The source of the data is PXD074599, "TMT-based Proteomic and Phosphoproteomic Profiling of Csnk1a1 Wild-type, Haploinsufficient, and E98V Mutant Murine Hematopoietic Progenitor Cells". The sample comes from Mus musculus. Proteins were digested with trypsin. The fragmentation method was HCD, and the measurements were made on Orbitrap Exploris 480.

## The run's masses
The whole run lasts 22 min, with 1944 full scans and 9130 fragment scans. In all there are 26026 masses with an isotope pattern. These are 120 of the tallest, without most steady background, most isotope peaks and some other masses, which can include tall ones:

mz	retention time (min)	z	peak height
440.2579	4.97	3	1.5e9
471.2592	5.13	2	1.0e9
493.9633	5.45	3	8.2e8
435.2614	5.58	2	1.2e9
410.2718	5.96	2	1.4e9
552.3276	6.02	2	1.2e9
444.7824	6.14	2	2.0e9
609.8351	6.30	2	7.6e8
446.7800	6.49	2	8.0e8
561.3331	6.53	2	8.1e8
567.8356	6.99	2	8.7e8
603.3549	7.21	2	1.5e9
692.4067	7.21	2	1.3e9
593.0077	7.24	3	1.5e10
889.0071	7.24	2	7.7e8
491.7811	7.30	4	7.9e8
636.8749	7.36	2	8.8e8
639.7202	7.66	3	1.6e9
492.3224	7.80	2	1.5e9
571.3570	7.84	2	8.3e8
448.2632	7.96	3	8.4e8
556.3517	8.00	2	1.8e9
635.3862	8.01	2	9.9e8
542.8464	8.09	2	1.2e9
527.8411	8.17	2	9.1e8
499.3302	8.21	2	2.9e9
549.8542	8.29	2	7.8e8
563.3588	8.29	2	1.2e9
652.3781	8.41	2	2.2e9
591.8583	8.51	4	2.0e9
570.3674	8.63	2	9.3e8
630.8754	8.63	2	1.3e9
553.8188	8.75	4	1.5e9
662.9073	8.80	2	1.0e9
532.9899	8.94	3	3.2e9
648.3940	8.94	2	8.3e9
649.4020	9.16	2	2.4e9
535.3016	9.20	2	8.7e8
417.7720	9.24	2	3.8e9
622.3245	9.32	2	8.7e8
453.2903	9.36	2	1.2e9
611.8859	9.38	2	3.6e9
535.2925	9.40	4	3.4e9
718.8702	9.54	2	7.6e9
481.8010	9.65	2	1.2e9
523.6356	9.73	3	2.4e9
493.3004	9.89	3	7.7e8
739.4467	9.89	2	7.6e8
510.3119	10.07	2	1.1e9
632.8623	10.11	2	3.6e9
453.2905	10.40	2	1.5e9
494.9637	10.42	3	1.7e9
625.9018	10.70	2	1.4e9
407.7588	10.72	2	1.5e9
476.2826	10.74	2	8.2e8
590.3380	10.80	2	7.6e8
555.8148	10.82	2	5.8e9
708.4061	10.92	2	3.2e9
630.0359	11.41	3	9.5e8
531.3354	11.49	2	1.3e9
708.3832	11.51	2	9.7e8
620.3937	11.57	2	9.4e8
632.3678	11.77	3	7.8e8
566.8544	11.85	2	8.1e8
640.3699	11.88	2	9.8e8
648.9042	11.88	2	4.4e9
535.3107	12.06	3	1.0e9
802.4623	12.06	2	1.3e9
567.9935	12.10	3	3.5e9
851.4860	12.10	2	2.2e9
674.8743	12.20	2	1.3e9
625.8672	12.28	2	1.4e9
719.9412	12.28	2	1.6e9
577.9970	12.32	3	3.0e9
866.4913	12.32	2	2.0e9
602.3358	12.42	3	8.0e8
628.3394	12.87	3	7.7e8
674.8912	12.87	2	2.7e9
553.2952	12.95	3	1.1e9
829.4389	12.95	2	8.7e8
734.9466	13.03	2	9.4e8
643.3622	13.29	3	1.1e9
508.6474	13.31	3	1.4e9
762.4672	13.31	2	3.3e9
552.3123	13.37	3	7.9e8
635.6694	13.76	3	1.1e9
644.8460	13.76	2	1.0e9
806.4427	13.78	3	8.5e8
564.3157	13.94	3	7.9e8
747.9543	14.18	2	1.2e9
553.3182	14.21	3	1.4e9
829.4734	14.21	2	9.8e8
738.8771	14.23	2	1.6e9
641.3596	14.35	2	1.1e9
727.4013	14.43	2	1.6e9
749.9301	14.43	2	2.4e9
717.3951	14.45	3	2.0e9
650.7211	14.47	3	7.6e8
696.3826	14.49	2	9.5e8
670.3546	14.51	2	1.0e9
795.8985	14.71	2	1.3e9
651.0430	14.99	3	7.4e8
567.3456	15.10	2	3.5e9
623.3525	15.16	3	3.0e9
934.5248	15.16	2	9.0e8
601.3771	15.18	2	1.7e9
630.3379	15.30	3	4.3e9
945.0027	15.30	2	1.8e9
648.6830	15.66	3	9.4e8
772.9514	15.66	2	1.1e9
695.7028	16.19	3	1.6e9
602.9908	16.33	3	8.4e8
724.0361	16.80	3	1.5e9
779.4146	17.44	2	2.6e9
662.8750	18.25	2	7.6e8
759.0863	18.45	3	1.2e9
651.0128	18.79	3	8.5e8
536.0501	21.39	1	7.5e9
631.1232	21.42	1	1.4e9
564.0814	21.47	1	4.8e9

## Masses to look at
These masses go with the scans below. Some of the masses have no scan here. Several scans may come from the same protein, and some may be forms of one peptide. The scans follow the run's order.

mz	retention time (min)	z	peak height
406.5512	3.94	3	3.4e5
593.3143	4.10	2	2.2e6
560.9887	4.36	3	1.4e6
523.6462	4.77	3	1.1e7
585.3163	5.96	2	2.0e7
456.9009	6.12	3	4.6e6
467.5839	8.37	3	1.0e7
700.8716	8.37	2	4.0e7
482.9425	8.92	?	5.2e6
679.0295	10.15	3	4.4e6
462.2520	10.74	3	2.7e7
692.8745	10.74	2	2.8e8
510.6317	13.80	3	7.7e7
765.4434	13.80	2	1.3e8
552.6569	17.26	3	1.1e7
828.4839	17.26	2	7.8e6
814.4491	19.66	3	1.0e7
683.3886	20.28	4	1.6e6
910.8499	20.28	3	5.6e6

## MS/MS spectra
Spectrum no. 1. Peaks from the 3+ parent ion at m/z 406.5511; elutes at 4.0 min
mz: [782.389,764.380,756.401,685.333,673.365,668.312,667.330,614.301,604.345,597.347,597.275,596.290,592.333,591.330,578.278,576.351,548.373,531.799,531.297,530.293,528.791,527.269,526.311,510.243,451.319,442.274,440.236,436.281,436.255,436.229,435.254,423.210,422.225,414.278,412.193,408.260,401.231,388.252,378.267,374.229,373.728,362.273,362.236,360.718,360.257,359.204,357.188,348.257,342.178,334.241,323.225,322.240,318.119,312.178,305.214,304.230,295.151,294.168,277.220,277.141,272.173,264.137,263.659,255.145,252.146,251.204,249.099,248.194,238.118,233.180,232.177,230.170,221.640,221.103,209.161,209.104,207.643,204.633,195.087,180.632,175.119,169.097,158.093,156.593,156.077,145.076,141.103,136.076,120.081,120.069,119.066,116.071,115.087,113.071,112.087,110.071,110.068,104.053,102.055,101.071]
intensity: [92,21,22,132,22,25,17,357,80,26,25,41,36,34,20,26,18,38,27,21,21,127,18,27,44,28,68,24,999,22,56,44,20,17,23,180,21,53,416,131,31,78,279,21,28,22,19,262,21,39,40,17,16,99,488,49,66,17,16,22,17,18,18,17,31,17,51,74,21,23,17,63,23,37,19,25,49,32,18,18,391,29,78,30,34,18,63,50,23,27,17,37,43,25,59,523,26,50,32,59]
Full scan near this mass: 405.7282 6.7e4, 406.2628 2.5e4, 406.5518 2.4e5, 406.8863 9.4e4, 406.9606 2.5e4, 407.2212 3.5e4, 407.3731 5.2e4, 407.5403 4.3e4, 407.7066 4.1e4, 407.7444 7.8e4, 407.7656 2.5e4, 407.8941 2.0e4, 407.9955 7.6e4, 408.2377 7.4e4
Peak assignments: 175.119 y1, 312.178 y2, 156.593 y2++, 440.236 y3, 527.269 y4, 264.137 y4++, 614.301 y5, 685.333 y6, 782.389 y7, 436.255 b1, 604.345 b3, 158.093 y1-NH3, 294.168 y2-H2O, 295.151 y2-NH3, 422.225 y3-H2O, 423.210 y3-NH3, 510.243 y4-NH3, 596.290 y5-H2O, 597.275 y5-NH3, 667.330 y6-H2O, 668.312 y6-NH3, 764.380 y7-H2O, 673.365 b4-H2O, 408.260 a1, 576.351 a3, 141.103 internal-PA-CO, 169.097 internal-PA, 101.071 immonium Q, 104.053 immonium M, 110.071 immonium H, 112.087 immonium R-NH3, 305.214 intact tag
Putative peptide: (+304.21)-MPASSQHR, probability 0.99

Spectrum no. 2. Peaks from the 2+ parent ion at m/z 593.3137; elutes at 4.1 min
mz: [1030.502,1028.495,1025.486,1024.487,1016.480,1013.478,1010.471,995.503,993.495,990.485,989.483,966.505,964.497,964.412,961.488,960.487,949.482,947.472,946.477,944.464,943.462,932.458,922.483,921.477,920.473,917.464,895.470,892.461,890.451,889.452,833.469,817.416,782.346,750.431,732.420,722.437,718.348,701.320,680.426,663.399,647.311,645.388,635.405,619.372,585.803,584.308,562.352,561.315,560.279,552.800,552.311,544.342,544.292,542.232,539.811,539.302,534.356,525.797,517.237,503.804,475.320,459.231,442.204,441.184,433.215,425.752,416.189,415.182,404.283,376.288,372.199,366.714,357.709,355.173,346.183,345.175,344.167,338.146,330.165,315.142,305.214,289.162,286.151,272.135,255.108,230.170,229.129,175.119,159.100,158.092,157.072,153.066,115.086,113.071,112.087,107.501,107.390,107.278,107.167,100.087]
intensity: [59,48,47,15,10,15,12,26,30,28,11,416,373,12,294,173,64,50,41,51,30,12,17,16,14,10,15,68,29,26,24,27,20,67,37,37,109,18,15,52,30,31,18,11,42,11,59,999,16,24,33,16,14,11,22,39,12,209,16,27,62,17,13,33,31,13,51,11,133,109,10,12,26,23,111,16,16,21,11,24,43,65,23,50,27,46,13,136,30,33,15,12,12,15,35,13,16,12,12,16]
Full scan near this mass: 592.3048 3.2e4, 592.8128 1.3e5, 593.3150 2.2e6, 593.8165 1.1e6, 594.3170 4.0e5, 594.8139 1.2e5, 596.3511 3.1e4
Peak assignments: 175.119 y1, 289.162 y2, 782.346 y7, 404.283 b1, 475.320 b2, 562.352 b3, 663.399 b4, 750.431 b5, 158.092 y1-NH3, 272.135 y2-NH3, 372.199 y3-CH4SO, 459.231 y4-CH4SO, 560.279 y5-CH4SO, 647.311 y6-CH4SO, 718.348 y7-CH4SO, 544.342 b3-H2O, 645.388 b4-H2O, 732.420 b5-H2O, 833.469 b6-CH4SO, 993.495 b7-H2O, 376.288 a1, 534.356 a3, 635.405 a4, 722.437 a5, 561.315 prec-CH4SO++, 584.308 prec-H2O++, 112.087 immonium R-NH3, 305.214 intact tag
Putative peptide: (+304.21)-VASTSM(+15.99)NR, probability 0.99

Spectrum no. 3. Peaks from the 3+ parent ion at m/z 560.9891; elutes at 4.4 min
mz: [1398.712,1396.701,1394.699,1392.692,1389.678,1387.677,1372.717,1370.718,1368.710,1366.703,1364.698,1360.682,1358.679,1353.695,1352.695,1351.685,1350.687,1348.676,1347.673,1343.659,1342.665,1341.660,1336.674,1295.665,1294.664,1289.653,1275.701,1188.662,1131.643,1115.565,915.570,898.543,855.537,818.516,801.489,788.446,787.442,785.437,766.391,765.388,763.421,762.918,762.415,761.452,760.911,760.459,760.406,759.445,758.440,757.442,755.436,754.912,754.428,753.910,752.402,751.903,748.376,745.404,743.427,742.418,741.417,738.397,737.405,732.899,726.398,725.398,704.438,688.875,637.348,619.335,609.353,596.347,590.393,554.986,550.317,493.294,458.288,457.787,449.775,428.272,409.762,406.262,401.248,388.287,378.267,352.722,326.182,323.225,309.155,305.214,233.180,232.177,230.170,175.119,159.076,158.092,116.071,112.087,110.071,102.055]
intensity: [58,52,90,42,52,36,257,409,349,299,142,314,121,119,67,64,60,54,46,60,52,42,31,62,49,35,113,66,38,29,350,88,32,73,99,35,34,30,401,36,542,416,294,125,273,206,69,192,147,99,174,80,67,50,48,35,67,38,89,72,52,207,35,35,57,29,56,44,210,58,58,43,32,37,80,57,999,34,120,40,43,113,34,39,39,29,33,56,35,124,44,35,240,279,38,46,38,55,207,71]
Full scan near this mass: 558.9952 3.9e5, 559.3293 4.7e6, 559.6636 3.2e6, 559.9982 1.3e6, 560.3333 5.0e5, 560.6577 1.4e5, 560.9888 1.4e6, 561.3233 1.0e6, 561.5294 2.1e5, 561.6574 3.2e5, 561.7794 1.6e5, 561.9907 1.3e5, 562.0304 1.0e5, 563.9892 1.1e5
Peak assignments: 175.119 y1, 818.516 y4, 409.762 y4++, 915.570 y5, 458.288 y5++, 1131.643 y7, 1188.662 y8, 1275.701 y9, 406.262 b1, 493.294 b2, 550.317 b3, 637.348 b4, 766.391 b5, 158.092 y1-NH3, 590.393 y2-NH3, 704.438 y3-NH3, 352.722 y3-NH3++, 801.489 y4-NH3, 401.248 y4-NH3++, 898.543 y5-NH3, 449.775 y5-NH3++, 619.335 b4-H2O, 748.376 b5-H2O, 745.404 b9-NH3++, 378.267 a1, 609.353 a4, 738.397 a5, 554.986 prec-H2O+++, 309.155 internal-PPN, 102.055 immonium E, 112.087 immonium R-NH3, 305.214 intact tag
Putative peptide: (+304.21)-TSGSEPPNK(+304.21)R, probability 0.99

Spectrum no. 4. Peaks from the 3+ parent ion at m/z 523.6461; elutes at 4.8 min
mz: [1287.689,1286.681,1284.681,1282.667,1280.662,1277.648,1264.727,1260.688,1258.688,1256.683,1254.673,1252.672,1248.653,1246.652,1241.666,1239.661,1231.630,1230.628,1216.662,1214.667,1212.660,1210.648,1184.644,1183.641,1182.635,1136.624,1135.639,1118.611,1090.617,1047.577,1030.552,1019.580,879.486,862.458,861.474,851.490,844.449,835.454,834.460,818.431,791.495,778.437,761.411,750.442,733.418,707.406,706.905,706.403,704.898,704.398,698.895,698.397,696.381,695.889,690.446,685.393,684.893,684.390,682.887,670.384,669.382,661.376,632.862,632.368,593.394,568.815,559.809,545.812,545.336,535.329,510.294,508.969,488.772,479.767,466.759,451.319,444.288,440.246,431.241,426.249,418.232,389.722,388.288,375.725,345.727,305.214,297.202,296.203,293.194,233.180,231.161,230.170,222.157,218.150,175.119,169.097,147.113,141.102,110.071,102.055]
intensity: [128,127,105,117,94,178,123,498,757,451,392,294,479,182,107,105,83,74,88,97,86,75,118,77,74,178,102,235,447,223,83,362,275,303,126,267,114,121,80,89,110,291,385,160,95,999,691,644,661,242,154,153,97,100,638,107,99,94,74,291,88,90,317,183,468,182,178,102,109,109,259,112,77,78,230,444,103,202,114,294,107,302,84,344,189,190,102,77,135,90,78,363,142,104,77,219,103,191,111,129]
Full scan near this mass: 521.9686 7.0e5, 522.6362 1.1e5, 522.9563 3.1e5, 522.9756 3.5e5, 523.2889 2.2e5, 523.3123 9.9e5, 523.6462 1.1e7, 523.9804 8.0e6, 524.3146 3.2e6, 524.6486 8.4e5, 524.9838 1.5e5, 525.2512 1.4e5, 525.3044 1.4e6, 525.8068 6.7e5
Peak assignments: 451.319 y1, 593.394 y3, 297.202 y3++, 690.446 y4, 345.727 y4++, 791.495 y5, 231.161 b1++, 778.437 b4, 389.722 b4++, 879.486 b5, 440.246 b5++, 488.772 b6++, 1047.577 b7, 1118.611 b8, 559.809 b8++, 545.812 y8-H2O++, 545.336 b2-NH3, 632.368 b3-NH3, 761.411 b4-NH3, 861.474 b5-H2O, 862.458 b5-NH3, 431.241 b5-H2O++, 479.767 b6-H2O++, 1030.552 b7-NH3, 750.442 a4, 851.490 a5, 1019.580 a7, 1090.617 a8, 102.055 immonium E, 305.214 intact tag
Putative peptide: (+304.21)-RTSETPAAK(+304.21), probability 0.99

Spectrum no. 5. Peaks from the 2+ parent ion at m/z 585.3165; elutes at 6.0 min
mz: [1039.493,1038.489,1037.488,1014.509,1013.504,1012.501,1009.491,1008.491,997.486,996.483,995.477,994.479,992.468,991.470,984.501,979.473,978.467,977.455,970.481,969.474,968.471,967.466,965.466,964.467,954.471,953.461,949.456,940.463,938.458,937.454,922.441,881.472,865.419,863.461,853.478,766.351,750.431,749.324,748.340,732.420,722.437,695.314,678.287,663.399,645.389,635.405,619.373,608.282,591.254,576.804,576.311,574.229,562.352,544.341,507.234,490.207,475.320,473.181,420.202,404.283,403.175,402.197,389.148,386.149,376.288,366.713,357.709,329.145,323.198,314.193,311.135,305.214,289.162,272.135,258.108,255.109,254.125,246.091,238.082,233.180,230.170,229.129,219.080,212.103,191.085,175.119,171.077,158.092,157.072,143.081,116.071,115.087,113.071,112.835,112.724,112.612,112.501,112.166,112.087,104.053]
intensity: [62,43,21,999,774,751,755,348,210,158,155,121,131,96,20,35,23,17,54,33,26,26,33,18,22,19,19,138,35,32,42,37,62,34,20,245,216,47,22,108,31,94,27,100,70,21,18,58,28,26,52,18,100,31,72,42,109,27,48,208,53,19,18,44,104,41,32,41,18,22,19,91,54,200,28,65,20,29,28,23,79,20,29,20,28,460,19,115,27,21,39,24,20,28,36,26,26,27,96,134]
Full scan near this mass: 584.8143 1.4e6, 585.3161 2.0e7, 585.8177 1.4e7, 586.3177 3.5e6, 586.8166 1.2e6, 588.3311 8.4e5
Relative to scan 2, this peptide measures about 15.99 Da lighter. The peaks in common include that scan's b1, b2, b3, b4, b5, y1 and y2. Shifted by that mass: that scan's y7 to 766.351.
Peak assignments: 175.119 y1, 289.162 y2, 420.202 y3, 507.234 y4, 608.282 y5, 695.314 y6, 766.351 y7, 404.283 b1, 475.320 b2, 562.352 b3, 663.399 b4, 750.431 b5, 881.472 b6, 158.092 y1-NH3, 272.135 y2-NH3, 403.175 y3-NH3, 490.207 y4-NH3, 591.254 y5-NH3, 678.287 y6-NH3, 748.340 y7-H2O, 749.324 y7-NH3, 544.341 b3-H2O, 645.389 b4-H2O, 732.420 b5-H2O, 863.461 b6-H2O, 376.288 a1, 635.405 a4, 722.437 a5, 853.478 a6, 576.311 prec-H2O++, 576.804 prec-NH3++, 104.053 immonium M, 112.087 immonium R-NH3, 305.214 intact tag
Putative peptide: (+304.21)-VASTSMNR, probability 0.99

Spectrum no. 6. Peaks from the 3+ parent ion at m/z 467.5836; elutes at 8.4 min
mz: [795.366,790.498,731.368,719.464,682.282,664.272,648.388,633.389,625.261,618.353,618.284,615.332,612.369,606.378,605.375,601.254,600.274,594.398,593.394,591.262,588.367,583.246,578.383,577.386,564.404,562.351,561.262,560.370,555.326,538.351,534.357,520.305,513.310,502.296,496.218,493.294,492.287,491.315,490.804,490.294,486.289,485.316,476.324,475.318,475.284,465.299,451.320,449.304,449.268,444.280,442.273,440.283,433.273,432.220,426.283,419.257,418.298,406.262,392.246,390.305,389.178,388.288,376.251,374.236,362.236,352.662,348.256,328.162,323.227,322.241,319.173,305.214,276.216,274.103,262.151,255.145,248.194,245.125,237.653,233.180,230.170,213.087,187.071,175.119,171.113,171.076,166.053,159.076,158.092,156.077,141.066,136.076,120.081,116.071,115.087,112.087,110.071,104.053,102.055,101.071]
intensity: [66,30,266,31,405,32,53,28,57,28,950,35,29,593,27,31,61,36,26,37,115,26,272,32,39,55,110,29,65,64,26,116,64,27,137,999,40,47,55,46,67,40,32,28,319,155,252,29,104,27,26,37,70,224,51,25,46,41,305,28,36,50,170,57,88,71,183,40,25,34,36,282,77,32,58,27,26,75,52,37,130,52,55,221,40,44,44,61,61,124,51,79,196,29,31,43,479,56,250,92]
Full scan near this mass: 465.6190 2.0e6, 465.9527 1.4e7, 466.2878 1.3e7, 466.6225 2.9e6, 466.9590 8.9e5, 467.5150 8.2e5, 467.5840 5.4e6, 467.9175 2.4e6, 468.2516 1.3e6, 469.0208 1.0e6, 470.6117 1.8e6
Peak assignments: 175.119 y1, 262.151 y2, 496.218 y4, 625.261 y5, 682.282 y6, 795.366 y7, 392.246 b1, 493.294 b2, 606.378 b3, 719.464 b4, 158.092 y1-NH3, 245.125 y2-NH3, 432.220 y4-CH4SO, 561.262 y5-CH4SO, 618.284 y6-CH4SO, 664.272 y6-H2O, 731.368 y7-CH4SO, 389.178 y7-H2O++, 475.284 b2-H2O, 588.367 b3-H2O, 465.299 a2, 578.383 a3, 274.103 internal-GES, 102.055 immonium E, 104.053 immonium M, 112.087 immonium R-NH3, 305.214 intact tag
Putative peptide: (+304.21)-STIIGESM(+15.99)SR, probability 0.99

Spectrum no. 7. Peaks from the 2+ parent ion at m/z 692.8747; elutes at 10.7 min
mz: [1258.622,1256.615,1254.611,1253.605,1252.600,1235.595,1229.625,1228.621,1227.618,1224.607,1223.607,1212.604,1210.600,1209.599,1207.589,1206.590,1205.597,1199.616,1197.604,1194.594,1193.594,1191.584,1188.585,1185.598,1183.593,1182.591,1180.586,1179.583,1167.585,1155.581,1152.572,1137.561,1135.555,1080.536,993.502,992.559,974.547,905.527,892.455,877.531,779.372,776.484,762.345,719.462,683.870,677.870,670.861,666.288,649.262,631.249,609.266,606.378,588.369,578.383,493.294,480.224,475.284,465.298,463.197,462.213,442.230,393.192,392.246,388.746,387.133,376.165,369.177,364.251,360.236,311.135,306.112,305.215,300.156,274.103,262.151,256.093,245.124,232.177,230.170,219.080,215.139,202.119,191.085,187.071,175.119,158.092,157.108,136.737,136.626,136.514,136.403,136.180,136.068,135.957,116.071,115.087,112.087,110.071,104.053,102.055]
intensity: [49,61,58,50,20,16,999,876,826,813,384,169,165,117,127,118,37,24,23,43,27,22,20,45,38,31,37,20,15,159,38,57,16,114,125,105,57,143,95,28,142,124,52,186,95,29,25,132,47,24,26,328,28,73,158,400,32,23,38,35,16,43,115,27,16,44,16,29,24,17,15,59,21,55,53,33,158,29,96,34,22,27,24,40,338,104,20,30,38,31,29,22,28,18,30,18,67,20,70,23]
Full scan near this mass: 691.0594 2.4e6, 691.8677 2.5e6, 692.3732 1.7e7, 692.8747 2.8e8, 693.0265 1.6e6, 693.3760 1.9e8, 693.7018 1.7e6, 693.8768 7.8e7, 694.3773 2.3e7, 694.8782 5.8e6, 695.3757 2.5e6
Compared with scan 6, the neutral mass is about 15.99 Da lighter. Shared peaks include scan 6's b1, b2, b3, b4, y1 and y2. Shifted by that mass: that scan's y4 to 480.224, y5 to 609.266, y6 to 666.288, y7 to 779.372.
Peak assignments: 175.119 y1, 262.151 y2, 393.192 y3, 480.224 y4, 609.266 y5, 666.288 y6, 779.372 y7, 892.455 y8, 993.502 y9, 392.246 b1, 493.294 b2, 606.378 b3, 719.462 b4, 776.484 b5, 905.527 b6, 992.559 b7, 157.108 y1-H2O, 158.092 y1-NH3, 245.124 y2-NH3, 376.165 y3-NH3, 462.213 y4-H2O, 463.197 y4-NH3, 649.262 y6-NH3, 762.345 y7-NH3, 475.284 b2-H2O, 588.369 b3-H2O, 974.547 b7-H2O, 364.251 a1, 465.298 a2, 578.383 a3, 877.531 a6, 683.870 prec-H2O++, 256.093 internal-GES-H2O, 274.103 internal-GES, 300.156 internal-IGE, 306.112 internal-SMS, 102.055 immonium E, 104.053 immonium M, 112.087 immonium R-NH3, 305.215 intact tag
Putative peptide: (+304.21)-STIIGESMSR, probability 0.99

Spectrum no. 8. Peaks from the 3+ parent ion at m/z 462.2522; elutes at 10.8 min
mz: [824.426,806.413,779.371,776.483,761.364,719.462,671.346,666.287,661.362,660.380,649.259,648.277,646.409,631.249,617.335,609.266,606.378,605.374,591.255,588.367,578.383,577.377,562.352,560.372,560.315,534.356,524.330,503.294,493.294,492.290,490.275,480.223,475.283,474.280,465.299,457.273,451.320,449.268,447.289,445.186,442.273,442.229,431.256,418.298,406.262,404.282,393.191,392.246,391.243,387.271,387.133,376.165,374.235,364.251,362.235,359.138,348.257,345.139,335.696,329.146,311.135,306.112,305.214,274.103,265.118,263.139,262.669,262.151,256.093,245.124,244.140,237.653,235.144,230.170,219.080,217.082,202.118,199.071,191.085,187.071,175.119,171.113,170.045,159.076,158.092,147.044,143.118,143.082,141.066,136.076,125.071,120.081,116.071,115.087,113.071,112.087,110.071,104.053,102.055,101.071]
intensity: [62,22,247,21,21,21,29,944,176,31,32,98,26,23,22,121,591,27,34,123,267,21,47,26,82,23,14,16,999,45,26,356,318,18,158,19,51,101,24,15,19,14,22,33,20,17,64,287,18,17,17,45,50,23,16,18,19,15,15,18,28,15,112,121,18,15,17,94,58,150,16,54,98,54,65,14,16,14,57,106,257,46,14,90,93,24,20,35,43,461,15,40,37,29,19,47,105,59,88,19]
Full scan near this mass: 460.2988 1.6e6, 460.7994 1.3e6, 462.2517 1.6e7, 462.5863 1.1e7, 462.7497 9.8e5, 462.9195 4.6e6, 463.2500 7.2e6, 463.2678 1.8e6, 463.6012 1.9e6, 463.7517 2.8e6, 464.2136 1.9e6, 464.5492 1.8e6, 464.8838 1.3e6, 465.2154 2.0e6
Same neutral mass as scan 7, in a different charge state and at about the same time. The peaks in common include that scan's b5, y1, y2, y3, y4, y5, y6 and y7.
Peak assignments: 175.119 y1, 262.151 y2, 393.191 y3, 480.223 y4, 609.266 y5, 666.287 y6, 779.371 y7, 392.246 b1, 493.294 b2, 606.378 b3, 719.462 b4, 776.483 b5, 158.092 y1-NH3, 244.140 y2-H2O, 245.124 y2-NH3, 376.165 y3-NH3, 591.255 y5-H2O, 648.277 y6-H2O, 649.259 y6-NH3, 761.364 y7-H2O, 475.283 b2-H2O, 588.367 b3-H2O, 364.251 a1, 465.299 a2, 578.383 a3, 143.118 internal-IG-CO, 159.076 internal-GE-CO, 171.113 internal-IG, 187.071 internal-GE, 191.085 internal-SM-CO, 199.071 internal-ES-H2O, 217.082 internal-ES, 219.080 internal-SM, 256.093 internal-GES-H2O, 274.103 internal-GES, 306.112 internal-SMS, 102.055 immonium E, 104.053 immonium M, 112.087 immonium R-NH3, 305.214 intact tag
Putative peptide: (+304.21)-STIIGESMSR, probability 0.99

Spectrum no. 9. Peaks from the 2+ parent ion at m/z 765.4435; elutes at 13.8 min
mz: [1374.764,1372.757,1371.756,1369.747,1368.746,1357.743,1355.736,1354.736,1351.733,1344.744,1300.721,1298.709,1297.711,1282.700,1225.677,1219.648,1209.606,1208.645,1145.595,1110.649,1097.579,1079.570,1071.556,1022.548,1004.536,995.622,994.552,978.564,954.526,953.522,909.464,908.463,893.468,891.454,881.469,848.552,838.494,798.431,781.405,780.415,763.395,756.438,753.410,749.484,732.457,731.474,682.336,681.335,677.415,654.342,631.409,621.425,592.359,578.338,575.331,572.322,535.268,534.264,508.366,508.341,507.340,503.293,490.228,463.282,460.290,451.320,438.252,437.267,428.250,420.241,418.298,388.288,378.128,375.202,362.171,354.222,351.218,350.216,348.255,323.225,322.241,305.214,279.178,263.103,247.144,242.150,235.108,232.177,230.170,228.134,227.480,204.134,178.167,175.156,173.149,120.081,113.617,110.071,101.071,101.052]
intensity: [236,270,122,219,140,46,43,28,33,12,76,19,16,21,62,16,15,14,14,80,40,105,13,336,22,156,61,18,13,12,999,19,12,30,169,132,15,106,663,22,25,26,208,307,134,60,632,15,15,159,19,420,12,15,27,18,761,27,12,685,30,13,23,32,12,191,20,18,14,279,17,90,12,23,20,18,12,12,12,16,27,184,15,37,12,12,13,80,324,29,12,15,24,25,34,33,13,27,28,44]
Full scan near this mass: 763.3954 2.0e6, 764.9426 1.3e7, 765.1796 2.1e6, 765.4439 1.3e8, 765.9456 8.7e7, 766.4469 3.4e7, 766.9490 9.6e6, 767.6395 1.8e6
Peak assignments: 451.320 y1, 508.341 y2, 621.425 y3, 749.484 y4, 848.552 y5, 995.622 y6, 1110.649 y7, 420.241 b1, 535.268 b2, 682.336 b3, 781.405 b4, 909.464 b5, 1022.548 b6, 1079.570 b7, 731.474 y4-H2O, 732.457 y4-NH3, 763.395 b4-H2O, 891.454 b5-H2O, 1004.536 b6-H2O, 654.342 a3, 753.410 a4, 881.469 a5, 994.552 a6, 756.438 prec-H2O++, 228.134 internal-VQ, 235.108 internal-DF-CO, 242.150 internal-QI, 247.144 internal-FV, 263.103 internal-DF, 362.171 internal-DFV, 375.202 internal-FVQ, 490.228 internal-DFVQ, 101.071 immonium Q, 120.081 immonium F, 305.214 intact tag
Putative peptide: (+304.21)-DDFVQIGK(+304.21), probability 0.99

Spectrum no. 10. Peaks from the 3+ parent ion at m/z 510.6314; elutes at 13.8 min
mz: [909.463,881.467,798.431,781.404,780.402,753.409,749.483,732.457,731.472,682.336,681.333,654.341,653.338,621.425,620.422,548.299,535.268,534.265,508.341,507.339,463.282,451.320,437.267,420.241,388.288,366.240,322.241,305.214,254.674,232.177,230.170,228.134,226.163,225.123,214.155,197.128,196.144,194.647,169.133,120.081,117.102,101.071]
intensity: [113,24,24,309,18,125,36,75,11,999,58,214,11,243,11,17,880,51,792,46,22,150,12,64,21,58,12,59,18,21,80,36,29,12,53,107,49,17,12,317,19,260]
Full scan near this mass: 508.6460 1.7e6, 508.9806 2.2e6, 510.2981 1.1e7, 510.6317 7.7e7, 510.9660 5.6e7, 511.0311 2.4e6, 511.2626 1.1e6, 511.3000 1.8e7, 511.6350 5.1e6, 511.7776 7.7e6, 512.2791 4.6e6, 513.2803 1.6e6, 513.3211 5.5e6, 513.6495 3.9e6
The same neutral mass as scan 9, at another charge and at about the same time. Recurring here: scan 9's b2, b3, b4, b5, y1, y2, y3 and y4.
Peak assignments: 451.320 y1, 226.163 y1++, 508.341 y2, 254.674 y2++, 621.425 y3, 749.483 y4, 420.241 b1, 535.268 b2, 682.336 b3, 781.404 b4, 909.463 b5, 731.472 y4-H2O, 732.457 y4-NH3, 654.341 a3, 753.409 a4, 881.467 a5, 228.134 internal-VQ, 101.071 immonium Q, 120.081 immonium F, 305.214 intact tag
Putative peptide: (+304.21)-DDFVQIGK(+304.21), probability 0.99

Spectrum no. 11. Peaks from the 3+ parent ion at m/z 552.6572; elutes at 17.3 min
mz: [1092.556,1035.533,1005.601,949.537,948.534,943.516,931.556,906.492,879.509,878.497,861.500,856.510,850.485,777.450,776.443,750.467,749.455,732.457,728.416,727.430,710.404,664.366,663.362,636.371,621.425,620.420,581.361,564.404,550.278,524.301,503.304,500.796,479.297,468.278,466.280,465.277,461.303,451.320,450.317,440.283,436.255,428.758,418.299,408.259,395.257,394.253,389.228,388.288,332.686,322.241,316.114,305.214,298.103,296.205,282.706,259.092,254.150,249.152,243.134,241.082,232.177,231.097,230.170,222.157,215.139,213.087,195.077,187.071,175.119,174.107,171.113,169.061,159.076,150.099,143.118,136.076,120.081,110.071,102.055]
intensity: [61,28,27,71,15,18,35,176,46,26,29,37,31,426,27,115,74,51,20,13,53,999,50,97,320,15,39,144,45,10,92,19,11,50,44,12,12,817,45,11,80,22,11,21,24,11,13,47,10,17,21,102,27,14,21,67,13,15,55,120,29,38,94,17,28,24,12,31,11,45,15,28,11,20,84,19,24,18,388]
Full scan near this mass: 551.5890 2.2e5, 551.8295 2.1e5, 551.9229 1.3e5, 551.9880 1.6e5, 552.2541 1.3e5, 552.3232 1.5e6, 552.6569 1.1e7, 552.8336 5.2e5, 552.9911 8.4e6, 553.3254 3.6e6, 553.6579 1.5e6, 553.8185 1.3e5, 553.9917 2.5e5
Peak assignments: 451.320 y1, 564.404 y2, 282.706 y2++, 621.425 y3, 750.467 y4, 879.509 y5, 436.255 b1, 664.366 b3, 777.450 b4, 906.492 b5, 1035.533 b6, 1092.556 b7, 732.457 y4-H2O, 861.500 y5-H2O, 408.259 a1, 636.371 a3, 749.455 a4, 878.497 a5, 143.118 internal-GL-CO, 159.076 internal-EG-CO, 169.061 internal-EG-H2O, 171.113 internal-GL, 187.071 internal-EG, 215.139 internal-LE-CO, 231.097 internal-EE-CO, 241.082 internal-EE-H2O, 243.134 internal-LE, 259.092 internal-EE, 298.103 internal-EEG-H2O, 316.114 internal-EEG, 102.055 immonium E, 305.214 intact tag
Putative peptide: (+304.21)-MDLLEEGLK(+304.21), probability 0.99

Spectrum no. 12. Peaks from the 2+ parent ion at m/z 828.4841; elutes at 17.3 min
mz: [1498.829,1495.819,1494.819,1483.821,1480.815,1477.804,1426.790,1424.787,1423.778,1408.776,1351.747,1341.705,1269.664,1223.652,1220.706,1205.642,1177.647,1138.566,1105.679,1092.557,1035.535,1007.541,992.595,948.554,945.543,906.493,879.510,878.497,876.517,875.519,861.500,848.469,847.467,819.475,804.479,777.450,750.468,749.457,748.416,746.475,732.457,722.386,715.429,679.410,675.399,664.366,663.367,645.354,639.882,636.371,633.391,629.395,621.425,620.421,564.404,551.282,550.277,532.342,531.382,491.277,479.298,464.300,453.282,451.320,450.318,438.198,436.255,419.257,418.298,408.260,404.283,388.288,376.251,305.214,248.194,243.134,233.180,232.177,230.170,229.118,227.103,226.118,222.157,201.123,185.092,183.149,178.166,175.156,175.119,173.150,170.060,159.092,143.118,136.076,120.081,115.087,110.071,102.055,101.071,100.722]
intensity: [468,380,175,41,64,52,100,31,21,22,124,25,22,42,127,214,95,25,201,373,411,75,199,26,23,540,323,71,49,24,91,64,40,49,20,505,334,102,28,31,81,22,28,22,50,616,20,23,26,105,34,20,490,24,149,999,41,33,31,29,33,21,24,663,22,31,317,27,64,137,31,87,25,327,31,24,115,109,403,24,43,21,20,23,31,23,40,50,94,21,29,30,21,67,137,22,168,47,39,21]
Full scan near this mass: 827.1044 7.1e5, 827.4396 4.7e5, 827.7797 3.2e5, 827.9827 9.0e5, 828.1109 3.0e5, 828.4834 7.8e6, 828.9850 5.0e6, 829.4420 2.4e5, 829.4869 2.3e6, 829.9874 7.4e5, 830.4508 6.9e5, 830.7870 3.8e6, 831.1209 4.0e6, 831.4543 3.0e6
The same neutral mass as scan 11, at another charge and at about the same time. Recurring here: scan 11's b5, b6, b7, y1, y2, y3, y4 and y5.
Peak assignments: 451.320 y1, 564.404 y2, 621.425 y3, 750.468 y4, 879.510 y5, 992.595 y6, 1105.679 y7, 1220.706 y8, 436.255 b1, 551.282 b2, 664.366 b3, 777.450 b4, 906.493 b5, 1035.535 b6, 1092.557 b7, 1205.642 b8, 732.457 y4-H2O, 861.500 y5-H2O, 408.260 a1, 636.371 a3, 749.457 a4, 878.497 a5, 1007.541 a6, 1177.647 a8, 819.475 prec-H2O++, 201.123 internal-DL-CO, 229.118 internal-DL, 243.134 internal-LE, 102.055 immonium E, 305.214 intact tag
Putative peptide: (+304.21)-MDLLEEGLK(+304.21), probability 0.99

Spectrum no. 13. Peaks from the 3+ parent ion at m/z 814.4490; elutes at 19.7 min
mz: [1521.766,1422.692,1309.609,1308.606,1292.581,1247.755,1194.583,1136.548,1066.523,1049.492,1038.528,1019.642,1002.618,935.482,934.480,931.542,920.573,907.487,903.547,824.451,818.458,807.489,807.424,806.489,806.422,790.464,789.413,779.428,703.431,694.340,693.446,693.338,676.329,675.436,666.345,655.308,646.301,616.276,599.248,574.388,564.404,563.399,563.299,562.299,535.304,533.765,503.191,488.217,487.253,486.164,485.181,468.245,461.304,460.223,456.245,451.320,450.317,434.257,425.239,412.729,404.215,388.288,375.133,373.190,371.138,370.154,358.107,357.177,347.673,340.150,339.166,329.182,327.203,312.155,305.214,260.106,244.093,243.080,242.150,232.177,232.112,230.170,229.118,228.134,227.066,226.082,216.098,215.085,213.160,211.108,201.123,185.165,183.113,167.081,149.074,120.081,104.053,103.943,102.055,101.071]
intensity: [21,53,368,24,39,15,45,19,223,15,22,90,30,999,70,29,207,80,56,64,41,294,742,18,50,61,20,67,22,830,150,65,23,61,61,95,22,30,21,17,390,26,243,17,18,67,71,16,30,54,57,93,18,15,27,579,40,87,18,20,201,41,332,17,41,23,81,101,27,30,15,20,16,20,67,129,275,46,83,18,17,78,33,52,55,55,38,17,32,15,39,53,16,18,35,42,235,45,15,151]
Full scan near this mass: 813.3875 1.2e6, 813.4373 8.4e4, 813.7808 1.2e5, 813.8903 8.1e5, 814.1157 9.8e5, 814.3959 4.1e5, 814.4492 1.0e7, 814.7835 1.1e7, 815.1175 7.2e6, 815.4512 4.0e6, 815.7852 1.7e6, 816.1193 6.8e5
Peak assignments: 451.320 y1, 564.404 y2, 693.446 y3, 807.489 y4, 920.573 y5, 1019.642 y6, 1247.755 y8, 434.257 b1, 563.299 b2, 694.340 b3, 807.424 b4, 935.482 b5, 1066.523 b6, 1194.583 b7, 1309.609 b8, 1422.692 b9, 1521.766 b10, 675.436 y3-H2O, 790.464 y4-NH3, 903.547 y5-NH3, 1002.618 y6-NH3, 676.329 b3-H2O, 789.413 b4-H2O, 1049.492 b6-NH3, 1292.581 b8-NH3, 535.304 a2, 666.345 a3, 779.428 a4, 907.487 a5, 1038.528 a6, 185.165 internal-IV-CO, 201.123 internal-DI-CO, 213.160 internal-IV, 216.098 internal-QD-CO, 228.134 internal-LN, 229.118 internal-DI, 232.112 internal-QM-CO, 242.150 internal-LQ, 244.093 internal-QD, 260.106 internal-QM, 327.203 internal-VLN, 357.177 internal-QDI, 373.190 internal-MLQ, 375.133 internal-MQD, 456.245 internal-QDIV, 488.217 internal-MQDI, 503.191 internal-QMQD, 101.071 immonium Q, 102.055 immonium E, 104.053 immonium M, 305.214 intact tag
Putative peptide: (+304.21)-EEMLQMQDIVLNEIK(+304.21), probability 0.99

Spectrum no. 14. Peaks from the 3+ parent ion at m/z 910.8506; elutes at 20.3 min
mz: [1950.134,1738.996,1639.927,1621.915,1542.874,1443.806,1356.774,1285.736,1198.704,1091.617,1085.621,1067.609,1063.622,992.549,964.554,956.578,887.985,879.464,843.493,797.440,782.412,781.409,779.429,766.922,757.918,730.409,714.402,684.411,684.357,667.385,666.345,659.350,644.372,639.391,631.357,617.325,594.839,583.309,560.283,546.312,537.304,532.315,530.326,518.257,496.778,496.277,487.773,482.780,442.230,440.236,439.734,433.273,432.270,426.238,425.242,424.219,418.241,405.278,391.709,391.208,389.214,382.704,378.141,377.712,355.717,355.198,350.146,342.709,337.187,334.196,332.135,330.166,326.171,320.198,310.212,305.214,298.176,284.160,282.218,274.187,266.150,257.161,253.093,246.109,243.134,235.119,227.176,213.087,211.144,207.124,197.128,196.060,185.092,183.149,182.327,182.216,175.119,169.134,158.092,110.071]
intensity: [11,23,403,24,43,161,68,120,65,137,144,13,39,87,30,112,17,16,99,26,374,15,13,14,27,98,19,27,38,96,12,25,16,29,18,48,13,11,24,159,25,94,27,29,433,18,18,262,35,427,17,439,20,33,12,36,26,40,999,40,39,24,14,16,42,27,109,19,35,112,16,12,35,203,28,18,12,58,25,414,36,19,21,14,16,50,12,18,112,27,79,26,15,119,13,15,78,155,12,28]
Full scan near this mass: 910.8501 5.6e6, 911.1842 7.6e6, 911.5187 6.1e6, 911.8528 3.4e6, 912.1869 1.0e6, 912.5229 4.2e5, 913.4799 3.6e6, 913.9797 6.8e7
Peak assignments: 175.119 y1, 274.187 y2, 389.214 y3, 518.257 y4, 617.325 y5, 730.409 y6, 843.493 y7, 956.578 y8, 1085.621 y9, 1198.704 y10, 1285.736 y11, 1356.774 y12, 1443.806 y13, 1542.874 y14, 1639.927 y15, 1738.996 y16, 433.273 b1, 530.326 b2, 667.385 b3, 334.196 b3++, 782.412 b4, 391.709 b4++, 879.464 b5, 440.236 b5++, 992.549 b6, 496.778 b6++, 1091.617 b7, 546.312 b7++, 594.839 b8++, 644.372 b9++, 766.922 b12++, 887.985 b14++, 158.092 y1-NH3, 257.161 y2-NH3, 1067.609 y9-H2O, 1621.915 y15-H2O, 382.704 b4-H2O++, 487.773 b6-H2O++, 537.304 b7-H2O++, 714.402 b11-H2O++, 757.918 b12-H2O++, 405.278 a1, 639.391 a3, 964.554 a6, 1063.622 a7, 169.134 internal-VP-CO, 183.149 internal-PL-CO, 185.092 internal-DP-CO, 197.128 internal-VP, 207.124 internal-PH-CO, 211.144 internal-PL, 213.087 internal-DP, 227.176 internal-LI, 235.119 internal-PH, 243.134 internal-IE, 246.109 internal-SAS, 253.093 internal-HD, 266.150 internal-PVS-H2O, 284.160 internal-PVS, 310.212 internal-PLV, 326.171 internal-DPL, 330.166 internal-SIE, 350.146 internal-PHD, 355.198 internal-PVSA, 425.242 internal-DPLV, 442.230 internal-PVSAS, 560.283 internal-PHDPL, 659.350 internal-PHDPLV, 110.071 immonium H, 305.214 intact tag
Putative peptide: (+304.21)-QPHDPLVPVSASIELILVEDVR, probability 0.99

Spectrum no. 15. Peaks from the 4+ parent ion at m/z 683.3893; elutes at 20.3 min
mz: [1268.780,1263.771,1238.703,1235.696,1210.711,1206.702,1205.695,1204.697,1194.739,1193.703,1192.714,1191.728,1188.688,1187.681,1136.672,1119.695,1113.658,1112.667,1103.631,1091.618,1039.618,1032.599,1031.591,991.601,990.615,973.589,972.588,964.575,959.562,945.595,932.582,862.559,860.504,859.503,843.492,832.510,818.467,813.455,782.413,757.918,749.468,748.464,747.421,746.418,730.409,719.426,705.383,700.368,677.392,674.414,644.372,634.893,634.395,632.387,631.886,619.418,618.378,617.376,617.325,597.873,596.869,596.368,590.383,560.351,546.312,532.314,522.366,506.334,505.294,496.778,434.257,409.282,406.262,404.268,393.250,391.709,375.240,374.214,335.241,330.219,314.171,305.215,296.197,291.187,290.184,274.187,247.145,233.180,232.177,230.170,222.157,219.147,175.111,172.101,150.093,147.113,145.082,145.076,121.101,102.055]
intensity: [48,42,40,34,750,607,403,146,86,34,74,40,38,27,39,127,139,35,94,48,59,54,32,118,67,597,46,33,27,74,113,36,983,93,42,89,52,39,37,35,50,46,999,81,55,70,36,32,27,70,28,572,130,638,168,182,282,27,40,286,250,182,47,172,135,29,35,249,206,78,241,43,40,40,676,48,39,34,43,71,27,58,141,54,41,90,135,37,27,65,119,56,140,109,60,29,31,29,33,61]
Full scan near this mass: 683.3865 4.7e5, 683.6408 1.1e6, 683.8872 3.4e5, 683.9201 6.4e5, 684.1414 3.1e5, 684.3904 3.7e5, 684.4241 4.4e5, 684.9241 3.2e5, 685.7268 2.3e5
Same neutral mass as scan 14, at another charge and at about the same time. Recurring here: that scan's b6++, b7, b7++, b9++, y2, y5, y6 and y7.
Peak assignments: 274.187 y2, 617.325 y5, 730.409 y6, 843.492 y7, 782.413 b4, 391.709 b4++, 496.778 b6++, 1091.618 b7, 546.312 b7++, 644.372 b9++, 757.918 b12-H2O++, 102.055 immonium E, 305.215 intact tag
Putative peptide: (+304.21)-QPHDPLVPVSASIELILVEDVR, probability 0.90

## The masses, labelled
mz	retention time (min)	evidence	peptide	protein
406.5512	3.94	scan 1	(+304.21)-MPASSQHR	Raf1
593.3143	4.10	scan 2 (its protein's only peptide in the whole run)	(+304.21)-VASTSM(+15.99)NR	Kif15 (rests on one peptide)
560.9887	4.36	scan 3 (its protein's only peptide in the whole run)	(+304.21)-TSGSEPPNK(+304.21)R	Zbtb33 (rests on one peptide)
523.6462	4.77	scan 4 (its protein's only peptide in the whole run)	(+304.21)-RTSETPAAK(+304.21)	Gtf2f1 (rests on one peptide)
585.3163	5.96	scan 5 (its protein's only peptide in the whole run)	(+304.21)-VASTSMNR	Kif15 (rests on one peptide)
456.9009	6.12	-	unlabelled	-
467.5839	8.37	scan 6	(+304.21)-STIIGESM(+15.99)SR	Rars1
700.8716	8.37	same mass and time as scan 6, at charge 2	(+304.21)-STIIGESM(+15.99)SR	Rars1
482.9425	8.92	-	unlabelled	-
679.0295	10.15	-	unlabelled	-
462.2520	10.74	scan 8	(+304.21)-STIIGESMSR	Rars1
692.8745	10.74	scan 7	(+304.21)-STIIGESMSR	Rars1
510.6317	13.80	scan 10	(+304.21)-DDFVQIGK(+304.21)	Nup210
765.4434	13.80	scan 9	(+304.21)-DDFVQIGK(+304.21)	Nup210
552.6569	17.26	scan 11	(+304.21)-MDLLEEGLK(+304.21)	Rars1
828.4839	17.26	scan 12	(+304.21)-MDLLEEGLK(+304.21)	Rars1
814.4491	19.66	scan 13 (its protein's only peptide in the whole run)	(+304.21)-EEMLQMQDIVLNEIK(+304.21)	Polb (rests on one peptide)
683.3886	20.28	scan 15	(+304.21)-QPHDPLVPVSASIELILVEDVR	Nup210
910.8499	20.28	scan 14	(+304.21)-QPHDPLVPVSASIELILVEDVR	Nup210

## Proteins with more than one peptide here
- Scans 6, 7, 8, 11 and 12: 2 peptides of Arginine--tRNA ligase, cytoplasmic (Rars1, Q9D0I9). These scans cover residues 214-223 and 463-471 of its 660 residues.
- Scans 9, 10, 14 and 15: 2 peptides of Nuclear pore membrane glycoprotein 210 (Nup210, Q9QY81). These scans cover residues 875-896 and 1430-1437 of its 1886 residues.